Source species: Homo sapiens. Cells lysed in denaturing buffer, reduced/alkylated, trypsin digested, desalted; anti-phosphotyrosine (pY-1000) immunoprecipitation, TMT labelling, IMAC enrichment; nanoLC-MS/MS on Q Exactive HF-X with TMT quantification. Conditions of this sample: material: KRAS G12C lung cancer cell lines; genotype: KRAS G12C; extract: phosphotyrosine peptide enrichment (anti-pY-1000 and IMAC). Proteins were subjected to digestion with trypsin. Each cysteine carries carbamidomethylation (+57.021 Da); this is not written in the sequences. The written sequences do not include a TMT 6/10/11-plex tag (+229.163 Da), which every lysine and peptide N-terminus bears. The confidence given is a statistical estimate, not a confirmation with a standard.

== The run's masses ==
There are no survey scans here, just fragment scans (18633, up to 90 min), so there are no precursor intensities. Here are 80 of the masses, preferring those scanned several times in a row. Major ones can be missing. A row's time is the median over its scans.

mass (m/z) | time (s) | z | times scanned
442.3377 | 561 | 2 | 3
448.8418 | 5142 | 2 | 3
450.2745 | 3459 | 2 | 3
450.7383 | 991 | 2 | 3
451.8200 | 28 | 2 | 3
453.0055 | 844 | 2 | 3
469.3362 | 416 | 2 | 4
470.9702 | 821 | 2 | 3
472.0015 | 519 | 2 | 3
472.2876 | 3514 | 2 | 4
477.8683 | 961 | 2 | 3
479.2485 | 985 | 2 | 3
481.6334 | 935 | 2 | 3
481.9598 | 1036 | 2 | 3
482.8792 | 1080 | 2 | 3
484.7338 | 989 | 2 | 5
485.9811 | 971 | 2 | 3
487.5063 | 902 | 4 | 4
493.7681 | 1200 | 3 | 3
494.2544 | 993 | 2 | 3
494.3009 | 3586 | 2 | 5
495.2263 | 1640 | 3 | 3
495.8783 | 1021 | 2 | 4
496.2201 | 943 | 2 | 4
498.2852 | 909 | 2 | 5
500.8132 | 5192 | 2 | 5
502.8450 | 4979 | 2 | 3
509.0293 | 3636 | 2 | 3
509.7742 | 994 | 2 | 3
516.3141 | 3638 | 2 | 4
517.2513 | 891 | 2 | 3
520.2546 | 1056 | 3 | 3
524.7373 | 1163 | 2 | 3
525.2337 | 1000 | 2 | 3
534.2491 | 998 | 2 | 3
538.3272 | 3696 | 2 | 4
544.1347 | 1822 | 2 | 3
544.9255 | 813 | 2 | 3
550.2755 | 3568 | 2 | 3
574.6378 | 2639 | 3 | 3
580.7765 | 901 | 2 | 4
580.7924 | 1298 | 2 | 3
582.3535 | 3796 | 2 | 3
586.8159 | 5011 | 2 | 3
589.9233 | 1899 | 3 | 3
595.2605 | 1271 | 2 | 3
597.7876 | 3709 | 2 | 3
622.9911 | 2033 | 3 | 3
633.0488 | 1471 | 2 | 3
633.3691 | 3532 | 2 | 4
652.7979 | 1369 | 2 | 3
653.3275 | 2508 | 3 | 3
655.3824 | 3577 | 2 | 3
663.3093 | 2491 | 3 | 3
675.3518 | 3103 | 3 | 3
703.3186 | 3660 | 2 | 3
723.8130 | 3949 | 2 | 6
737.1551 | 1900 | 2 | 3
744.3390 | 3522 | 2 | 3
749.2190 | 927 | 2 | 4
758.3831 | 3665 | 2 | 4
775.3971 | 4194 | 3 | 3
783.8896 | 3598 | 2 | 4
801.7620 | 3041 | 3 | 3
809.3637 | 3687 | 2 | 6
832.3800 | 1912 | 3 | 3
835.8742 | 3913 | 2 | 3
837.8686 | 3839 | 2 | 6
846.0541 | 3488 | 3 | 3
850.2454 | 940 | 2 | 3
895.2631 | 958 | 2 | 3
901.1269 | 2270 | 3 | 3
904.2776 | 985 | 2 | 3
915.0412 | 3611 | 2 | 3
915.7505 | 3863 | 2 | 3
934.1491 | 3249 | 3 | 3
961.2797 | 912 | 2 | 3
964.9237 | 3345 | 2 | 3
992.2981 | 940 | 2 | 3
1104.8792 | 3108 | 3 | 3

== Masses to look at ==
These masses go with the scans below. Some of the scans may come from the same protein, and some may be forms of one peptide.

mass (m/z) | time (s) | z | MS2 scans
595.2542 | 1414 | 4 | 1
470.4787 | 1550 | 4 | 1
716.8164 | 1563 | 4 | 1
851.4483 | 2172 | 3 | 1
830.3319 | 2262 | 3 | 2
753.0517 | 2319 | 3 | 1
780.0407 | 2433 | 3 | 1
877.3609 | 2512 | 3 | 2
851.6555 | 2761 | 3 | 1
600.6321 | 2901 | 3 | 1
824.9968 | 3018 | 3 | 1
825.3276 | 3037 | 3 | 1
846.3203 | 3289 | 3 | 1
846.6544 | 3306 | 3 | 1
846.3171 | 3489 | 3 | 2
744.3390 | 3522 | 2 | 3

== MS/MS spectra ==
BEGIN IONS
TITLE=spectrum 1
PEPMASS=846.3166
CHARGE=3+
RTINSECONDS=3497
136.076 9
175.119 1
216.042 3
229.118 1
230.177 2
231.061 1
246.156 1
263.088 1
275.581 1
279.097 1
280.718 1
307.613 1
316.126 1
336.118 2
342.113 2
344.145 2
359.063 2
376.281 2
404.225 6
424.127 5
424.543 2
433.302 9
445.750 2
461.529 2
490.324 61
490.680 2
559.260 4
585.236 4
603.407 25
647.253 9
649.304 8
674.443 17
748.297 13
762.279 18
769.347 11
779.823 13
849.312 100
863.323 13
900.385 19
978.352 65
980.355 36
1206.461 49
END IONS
Labelled peaks: 175.119 -> y1 +R | 246.156 -> y2 +A | 404.225 -> y4 +GT | 647.253 -> y5 +Y[Phospho] | 762.279 -> y6 +D | 849.312 -> y7 +S | 980.355 -> y8 +M | 490.680 -> y8²⁺ | 748.297 -> b4 | 863.323 -> b5 +D | 978.352 -> b6 +D | 1206.461 -> b8 +LD | 229.118 -> internal-DL | 231.061 -> internal-DD | 263.088 -> internal-MM | 279.097 -> internal-DY | 336.118 -> internal-DYG | 344.145 -> internal-DDL | 359.063 -> internal-Y[Phospho]D | 136.076 -> imm Y | 216.042 -> imm Y(ph)
Interpretation: SMGY[Phospho]DDLDYGMMSDY[Phospho]GTAR
Certainty: 99%
Could also be: n/a

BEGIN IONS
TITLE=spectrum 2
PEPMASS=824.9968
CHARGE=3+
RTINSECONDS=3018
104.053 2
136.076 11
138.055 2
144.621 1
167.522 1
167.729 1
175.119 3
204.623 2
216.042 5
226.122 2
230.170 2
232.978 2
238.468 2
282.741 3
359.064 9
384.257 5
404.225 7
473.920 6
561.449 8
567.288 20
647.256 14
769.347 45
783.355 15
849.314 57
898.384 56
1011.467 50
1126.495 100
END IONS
Against scan 1, this peptide measures about 63.96 Da lighter. Recurring here: scan 1's y1, y4, y5 and y7.
Labelled peaks: 175.119 -> y1 +R | 404.225 -> y4 +GTA | 647.256 -> y5 +Y[Phospho] | 849.314 -> y7 +SD | 783.355 -> b5 | 898.384 -> b6 +D | 1011.467 -> b7 +L | 1126.495 -> b8 +D | 359.064 -> internal-DY[Phospho] | 104.053 -> imm M | 136.076 -> imm Y | 216.042 -> imm Y(ph) | 230.170 -> intact tag
Interpretation: SMGYDDLDYGM[Oxidation]MSDY[Phospho]GTAR
Certainty: 60%
Could also be: SMGYDDLDY[Phospho]GM[Oxidation]MSDYGTAR - 30%
The doubt is over which residue is modified.

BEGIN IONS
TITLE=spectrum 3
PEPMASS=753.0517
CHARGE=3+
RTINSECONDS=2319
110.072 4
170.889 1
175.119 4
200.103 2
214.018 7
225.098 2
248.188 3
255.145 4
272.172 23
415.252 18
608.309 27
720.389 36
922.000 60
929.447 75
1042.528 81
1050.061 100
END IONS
Labelled peaks: 175.119 -> y1 +R | 272.172 -> y2 +P | 929.447 -> y7 | 1042.528 -> y8 +L | 608.309 -> b9²⁺ | 255.145 -> y2-NH3 | 720.389 -> precursor-H3PO4³⁺ | 225.098 -> internal-HS | 110.072 -> imm H
Interpretation: LNGPQDHSHLLY[Phospho]STIPR
Certainty: 90%
Could also be: n/a

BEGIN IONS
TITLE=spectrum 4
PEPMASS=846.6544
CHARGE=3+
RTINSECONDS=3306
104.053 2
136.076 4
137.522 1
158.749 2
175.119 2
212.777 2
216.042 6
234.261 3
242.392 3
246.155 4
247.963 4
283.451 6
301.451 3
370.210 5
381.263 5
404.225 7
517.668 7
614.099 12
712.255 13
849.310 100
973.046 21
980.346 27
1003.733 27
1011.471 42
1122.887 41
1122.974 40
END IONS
Labelled peaks: nothing assigned
Interpretation: unassigned

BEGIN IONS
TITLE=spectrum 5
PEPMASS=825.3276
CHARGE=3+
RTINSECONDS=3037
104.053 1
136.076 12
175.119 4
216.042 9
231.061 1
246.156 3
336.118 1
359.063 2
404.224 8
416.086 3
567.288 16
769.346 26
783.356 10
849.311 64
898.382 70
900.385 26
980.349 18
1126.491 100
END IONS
Labelled peaks: 175.119 -> y1 +R | 246.156 -> y2 +A | 404.224 -> y4 +GT | 567.288 -> y5 +Y | 769.346 -> y7 +SD | 900.385 -> y8 +M | 783.356 -> b5 | 898.382 -> b6 +D | 1126.491 -> b8 +LD | 231.061 -> internal-DD | 336.118 -> internal-GYD | 359.063 -> internal-DY[Phospho] | 416.086 -> internal-DY[Phospho]G | 104.053 -> imm M | 136.076 -> imm Y | 216.042 -> imm Y(ph)
Interpretation: SMGYDDLDY[Phospho]GM[Oxidation]MSDYGTAR with an M+1 precursor
Certainty: 98%
Could also be: n/a

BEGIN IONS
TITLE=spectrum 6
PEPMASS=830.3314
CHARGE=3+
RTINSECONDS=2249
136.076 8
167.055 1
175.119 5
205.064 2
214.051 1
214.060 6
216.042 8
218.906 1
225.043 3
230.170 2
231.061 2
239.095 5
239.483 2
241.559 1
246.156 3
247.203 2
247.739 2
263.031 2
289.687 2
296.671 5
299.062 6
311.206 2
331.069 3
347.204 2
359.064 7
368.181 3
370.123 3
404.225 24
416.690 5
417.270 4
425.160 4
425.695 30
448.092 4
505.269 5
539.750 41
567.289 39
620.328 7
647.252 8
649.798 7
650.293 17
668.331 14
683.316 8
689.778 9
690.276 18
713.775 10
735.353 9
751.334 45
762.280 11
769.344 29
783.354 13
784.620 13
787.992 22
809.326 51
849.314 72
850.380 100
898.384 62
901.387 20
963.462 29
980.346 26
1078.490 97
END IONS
Against scan 1, this peptide measures about 47.96 Da lighter. Recurring here: that scan's y1, y2 and y4.
Labelled peaks: 175.119 -> y1 +R | 246.156 -> y2 +A | 347.204 -> y3 +T | 404.225 -> y4 +G | 567.289 -> y5 +Y | 769.344 -> y7 +SD | 505.269 -> b3 +SMG | 668.331 -> b4 +Y | 783.354 -> b5 +D | 898.384 -> b6 +D | 751.334 -> y7-H2O | 448.092 -> internal-Y[Phospho]GM[Oxidation] | 136.076 -> imm Y | 216.042 -> imm Y(ph) | 230.170 -> intact tag
Interpretation: SMGYDDLDY[Phospho]GM[Oxidation]M[Oxidation]SDYGTAR
Certainty: 80%
Could also be: SMGYDDLDYGM[Oxidation]M[Oxidation]SDY[Phospho]GTAR - 5%
The doubt is over which residue is modified.

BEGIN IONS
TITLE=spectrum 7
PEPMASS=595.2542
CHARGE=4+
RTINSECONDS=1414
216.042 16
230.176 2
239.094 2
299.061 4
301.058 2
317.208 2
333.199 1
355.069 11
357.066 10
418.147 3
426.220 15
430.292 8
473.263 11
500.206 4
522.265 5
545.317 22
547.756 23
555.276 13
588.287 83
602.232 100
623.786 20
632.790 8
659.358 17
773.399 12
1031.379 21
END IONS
Labelled peaks: 426.220 -> y3 +HNR | 547.756 -> y9²⁺ | 1031.379 -> y16²⁺ | 317.208 -> b1 +S | 430.292 -> b2 +L | 545.317 -> b3 +D | 659.358 -> b4 +N | 773.399 -> b5 +N | 632.790 -> y11-H3PO4²⁺ | 216.042 -> imm Y(ph)
Interpretation: SLDNNY[Phospho]ST[Phospho]PNERGDHNR
Certainty: 80%
Could also be: SLDNNY[Phospho]S[Phospho]TPNERGDHNR - 15%
The doubt is over which residue is modified.

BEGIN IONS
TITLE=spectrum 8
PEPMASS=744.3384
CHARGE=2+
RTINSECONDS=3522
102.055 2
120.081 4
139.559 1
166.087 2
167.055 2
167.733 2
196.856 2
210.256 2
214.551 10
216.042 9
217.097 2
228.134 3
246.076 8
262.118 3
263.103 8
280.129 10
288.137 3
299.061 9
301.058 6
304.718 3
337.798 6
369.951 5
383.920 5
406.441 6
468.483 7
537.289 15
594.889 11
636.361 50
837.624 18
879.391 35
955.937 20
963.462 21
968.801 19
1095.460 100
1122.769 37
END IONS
Labelled peaks: 166.087 -> y1 +F | 280.129 -> y2 +N | 537.289 -> b3 +SGY | 636.361 -> b4 +V | 879.391 -> b5 +Y[Phospho] | 1095.460 -> b7 +SE | 262.118 -> y2-H2O | 263.103 -> y2-NH3 | 228.134 -> internal-LN | 102.055 -> imm E | 120.081 -> imm F | 216.042 -> imm Y(ph)
Interpretation: SGYVY[Phospho]SELNF
Certainty: 99%
Could also be: n/a

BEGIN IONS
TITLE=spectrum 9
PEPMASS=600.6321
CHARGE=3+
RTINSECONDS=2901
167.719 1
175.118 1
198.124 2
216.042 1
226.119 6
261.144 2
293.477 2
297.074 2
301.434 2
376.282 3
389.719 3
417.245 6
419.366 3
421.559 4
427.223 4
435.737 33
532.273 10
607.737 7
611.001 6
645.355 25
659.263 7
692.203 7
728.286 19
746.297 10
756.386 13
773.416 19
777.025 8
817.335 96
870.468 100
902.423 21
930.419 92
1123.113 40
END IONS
Labelled peaks: 175.118 -> y1 +R | 417.245 -> y3 +IE | 532.273 -> y4 +D | 645.355 -> y5 +L | 773.416 -> y6 +Q | 870.468 -> y7 +P | 435.737 -> y7²⁺ | 659.263 -> b3 +EGY[Phospho] | 746.297 -> b4 +S | 817.335 -> b5 +A | 930.419 -> b6 +L | 756.386 -> y6-NH3 | 427.223 -> y7-NH3²⁺ | 728.286 -> b4-H2O | 902.423 -> a6 | 198.124 -> internal-PQ-CO | 226.119 -> internal-PQ | 216.042 -> imm Y(ph)
Interpretation: EGY[Phospho]SALPQLDIER
Certainty: 99%
Could also be: n/a

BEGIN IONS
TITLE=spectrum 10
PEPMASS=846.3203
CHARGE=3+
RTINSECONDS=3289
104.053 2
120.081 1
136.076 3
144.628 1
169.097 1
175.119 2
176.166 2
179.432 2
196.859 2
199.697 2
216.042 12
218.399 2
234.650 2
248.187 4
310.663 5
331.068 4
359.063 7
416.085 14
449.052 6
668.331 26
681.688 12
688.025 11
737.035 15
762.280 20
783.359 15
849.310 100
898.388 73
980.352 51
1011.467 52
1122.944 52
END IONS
The same precursor as scan 1, but 3 min earlier. A modification may sit on another residue here, which would move the fragments between the two sites. Shared peaks include scan 1's y1, y6, y7 and y8.
Labelled peaks: 175.119 -> y1 +R | 762.280 -> y6 | 849.310 -> y7 +S | 980.352 -> y8 +M | 668.331 -> b4 | 783.359 -> b5 +D | 898.388 -> b6 +D | 1011.467 -> b7 +L | 331.068 -> internal-DY[Phospho]-CO | 359.063 -> internal-DY[Phospho] | 416.085 -> internal-DY[Phospho]G | 104.053 -> imm M | 136.076 -> imm Y | 216.042 -> imm Y(ph)
Interpretation: SMGYDDLDY[Phospho]GMMSDY[Phospho]GTAR
Certainty: 90%
Could also be: n/a

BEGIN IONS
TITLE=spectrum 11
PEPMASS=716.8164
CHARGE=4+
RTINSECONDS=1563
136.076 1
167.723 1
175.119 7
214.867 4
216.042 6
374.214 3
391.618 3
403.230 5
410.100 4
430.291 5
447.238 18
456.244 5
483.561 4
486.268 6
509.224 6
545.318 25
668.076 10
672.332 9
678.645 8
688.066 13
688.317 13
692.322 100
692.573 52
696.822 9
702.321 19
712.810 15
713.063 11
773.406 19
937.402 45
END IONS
Labelled peaks: 175.119 -> y1 +R | 403.230 -> y3 +LD | 483.561 -> y11³⁺ | 430.291 -> b2 +SL | 545.318 -> b3 +D | 773.406 -> b5 +NN | 486.268 -> y4-H3PO4 | 447.238 -> y7-H3PO4²⁺ | 136.076 -> imm Y | 216.042 -> imm Y(ph)
Interpretation: SLDNNY[Phospho]STPNERGDHNRT[Phospho]LDR with an M+1 precursor
Certainty: 35%
Could also be: SLDNNY[Phospho]ST[Phospho]PNERGDHNRTLDR with an M+1 precursor - 15%; SLDNNYST[Phospho]PNERGDHNRT[Phospho]LDR with an M+1 precursor - 10%; SLDNNY[Phospho]S[Phospho]TPNERGDHNRTLDR with an M+1 precursor - 5%
The doubt is over which residue is modified.

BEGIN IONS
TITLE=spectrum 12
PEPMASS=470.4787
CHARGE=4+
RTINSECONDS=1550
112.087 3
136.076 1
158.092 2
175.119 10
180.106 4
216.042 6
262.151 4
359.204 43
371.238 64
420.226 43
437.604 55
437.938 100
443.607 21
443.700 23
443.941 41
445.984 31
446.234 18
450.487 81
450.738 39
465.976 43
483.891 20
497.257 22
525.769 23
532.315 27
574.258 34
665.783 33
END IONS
Labelled peaks: 175.119 -> y1 +R | 262.151 -> y2 +S | 359.204 -> y3 +P | 180.106 -> y3²⁺ | 443.700 -> y7²⁺ | 665.783 -> y11²⁺ | 497.257 -> b6²⁺ | 525.769 -> b7²⁺ +G | 483.891 -> b9³⁺ +Y[Phospho]R | 158.092 -> y1-NH3 | 445.984 -> precursor-H3PO4⁴⁺ | 465.976 -> precursor-H2O⁴⁺ | 112.087 -> imm R-NH3 | 136.076 -> imm Y | 216.042 -> imm Y(ph) | 446.234 -> precursor-H3PO4⁴⁺ isotope
Interpretation: YRPSMEGY[Phospho]RAPSR
Certainty: 99%
Could also be: n/a

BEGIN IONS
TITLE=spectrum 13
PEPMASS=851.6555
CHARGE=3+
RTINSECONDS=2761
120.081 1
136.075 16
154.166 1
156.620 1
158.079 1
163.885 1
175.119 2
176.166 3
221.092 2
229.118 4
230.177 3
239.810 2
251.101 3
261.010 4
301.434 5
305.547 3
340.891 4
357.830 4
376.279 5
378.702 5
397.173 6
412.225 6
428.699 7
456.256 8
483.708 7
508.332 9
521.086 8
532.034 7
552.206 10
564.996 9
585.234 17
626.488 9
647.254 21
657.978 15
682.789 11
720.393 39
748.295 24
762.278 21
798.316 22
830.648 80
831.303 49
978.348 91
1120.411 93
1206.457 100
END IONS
Relative to scan 1, this peptide measures about 16.02 Da heavier. Recurring here: scan 1's b4, b6, b8, y1, y5 and y6.
Labelled peaks: 175.119 -> y1 +R | 647.254 -> y5 | 762.278 -> y6 +D | 748.295 -> b4 | 978.348 -> b6 +DD | 1206.457 -> b8 +LD | 831.303 -> y7-H2O | 1120.411 -> y10-CH4SO | 221.092 -> internal-YG | 229.118 -> internal-DL | 136.075 -> imm Y
Interpretation: SMGY[Phospho]DDLDYGM[Oxidation]MSDY[Phospho]GTAR
Certainty: 85%
Could also be: n/a

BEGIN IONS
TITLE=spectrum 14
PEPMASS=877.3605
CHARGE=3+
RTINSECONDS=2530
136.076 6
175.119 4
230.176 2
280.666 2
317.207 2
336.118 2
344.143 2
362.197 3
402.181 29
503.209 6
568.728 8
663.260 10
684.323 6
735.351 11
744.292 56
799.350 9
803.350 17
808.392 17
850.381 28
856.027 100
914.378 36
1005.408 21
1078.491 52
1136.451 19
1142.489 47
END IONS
Labelled peaks: 175.119 -> y1 +R | 280.666 -> y5²⁺ | 803.350 -> y6 +Y[Phospho] | 402.181 -> y6²⁺ | 1005.408 -> y8 +SD | 503.209 -> y8²⁺ | 1136.451 -> y9 +M | 568.728 -> y9²⁺ | 744.292 -> y12²⁺ +YGM | 317.207 -> b1 +S | 684.323 -> b4 +M[Oxidation]GY | 799.350 -> b5 +D | 914.378 -> b6 +D | 1142.489 -> b8 +LD | 735.351 -> b5-CH4SO | 850.381 -> b6-CH4SO | 1078.491 -> b8-CH4SO | 336.118 -> internal-GYD | 344.143 -> internal-DDL | 136.076 -> imm Y
Interpretation: SM[Oxidation]GYDDLDYGMMSDY[Phospho]GTARR with an M+1 precursor
Certainty: 98%
Could also be: n/a

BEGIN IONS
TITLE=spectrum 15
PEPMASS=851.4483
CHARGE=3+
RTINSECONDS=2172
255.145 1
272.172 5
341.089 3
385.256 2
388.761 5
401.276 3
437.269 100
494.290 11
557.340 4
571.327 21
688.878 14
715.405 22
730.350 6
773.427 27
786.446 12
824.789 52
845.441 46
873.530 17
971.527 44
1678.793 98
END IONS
Labelled peaks: 272.172 -> y2 +PR | 385.256 -> y3 +L | 557.340 -> y5 +AT | 715.405 -> y7 +GT | 786.446 -> y8 +A | 971.527 -> y10 +GQ | 1678.793 -> y17 | 571.327 -> b8²⁺ | 255.145 -> y2-NH3 | 341.089 -> internal-PY[Phospho]
Interpretation: KNGN[Deamidated]GGPGPY[Phospho]VGQAGTATLPR with an M+1 precursor
Certainty: 85%
Could also be: n/a

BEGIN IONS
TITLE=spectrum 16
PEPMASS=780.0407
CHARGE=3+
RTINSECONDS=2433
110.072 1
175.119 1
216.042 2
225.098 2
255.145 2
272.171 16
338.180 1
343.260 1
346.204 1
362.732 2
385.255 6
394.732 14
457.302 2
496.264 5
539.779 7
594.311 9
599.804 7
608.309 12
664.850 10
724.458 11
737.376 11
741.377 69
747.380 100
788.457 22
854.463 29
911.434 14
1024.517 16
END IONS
Labelled peaks: 175.119 -> y1 +R | 272.171 -> y2 +P | 385.255 -> y3 +I | 343.260 -> b1 +L | 457.302 -> b2 +N | 854.463 -> b6 | 496.264 -> b7²⁺ +H | 539.779 -> b8²⁺ +S | 608.309 -> b9²⁺ +H | 664.850 -> b10²⁺ +L | 255.145 -> y2-NH3 | 911.434 -> y7-H3PO4 | 1024.517 -> y8-H3PO4 | 599.804 -> b9-NH3²⁺ | 338.180 -> internal-SHL | 110.072 -> imm H | 216.042 -> imm Y(ph)
Interpretation: LNGPQDHSHLLY[Phospho]S[Phospho]TIPR with an M+1 precursor
Certainty: 45%
Could also be: LNGPQDHSHLLY[Phospho]ST[Phospho]IPR with an M+1 precursor - 45%; LNGPQDHSHLLYS[Phospho]T[Phospho]IPR with an M+1 precursor - 10%
The doubt is over which residue is modified.

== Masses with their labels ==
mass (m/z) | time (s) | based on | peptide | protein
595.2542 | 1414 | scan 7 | SLDNNY[Phospho]ST[Phospho]PNERGDHNR (site uncertain) | CTNND1
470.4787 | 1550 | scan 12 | YRPSMEGY[Phospho]RAPSR | CTNND1
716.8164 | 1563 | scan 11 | SLDNNY[Phospho]STPNERGDHNRT[Phospho]LDR with an M+1 precursor (only a guess) | CTNND1, if the peptide is right
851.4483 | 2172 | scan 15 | KNGN[Deamidated]GGPGPY[Phospho]VGQAGTATLPR with an M+1 precursor | CTNND1
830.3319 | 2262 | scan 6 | SMGYDDLDY[Phospho]GM[Oxidation]M[Oxidation]SDYGTAR (site uncertain) | CTNND1
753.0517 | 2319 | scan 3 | LNGPQDHSHLLY[Phospho]STIPR | CTNND1
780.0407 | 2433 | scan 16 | LNGPQDHSHLLY[Phospho]S[Phospho]TIPR with an M+1 precursor (site uncertain) | CTNND1
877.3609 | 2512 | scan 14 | SM[Oxidation]GYDDLDYGMMSDY[Phospho]GTARR with an M+1 precursor | CTNND1
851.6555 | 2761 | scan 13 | SMGY[Phospho]DDLDYGM[Oxidation]MSDY[Phospho]GTAR | CTNND1
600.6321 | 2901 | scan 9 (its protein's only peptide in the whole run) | EGY[Phospho]SALPQLDIER | SARS2 (rests on one peptide)
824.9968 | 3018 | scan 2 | SMGYDDLDYGM[Oxidation]MSDY[Phospho]GTAR (site uncertain) | CTNND1
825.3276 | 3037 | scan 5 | SMGYDDLDY[Phospho]GM[Oxidation]MSDYGTAR with an M+1 precursor | CTNND1
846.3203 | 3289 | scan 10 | SMGYDDLDY[Phospho]GMMSDY[Phospho]GTAR | CTNND1
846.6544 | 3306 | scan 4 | not assigned | -
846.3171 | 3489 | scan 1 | SMGY[Phospho]DDLDYGMMSDY[Phospho]GTAR | CTNND1
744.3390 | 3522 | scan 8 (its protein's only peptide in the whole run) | SGYVY[Phospho]SELNF | MILR1 (rests on one peptide)

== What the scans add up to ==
- Scans 1, 2, 3, 5, 6, 7, 10, 12, 13, 14, 15 and 16: 6 peptides of Catenin delta-1 (CTNND1, O60716). These scans cover residues 85-101, 184-204, 241-253, 288-307 and 899-915 of its 968 residues. Scan 11 may belong here too.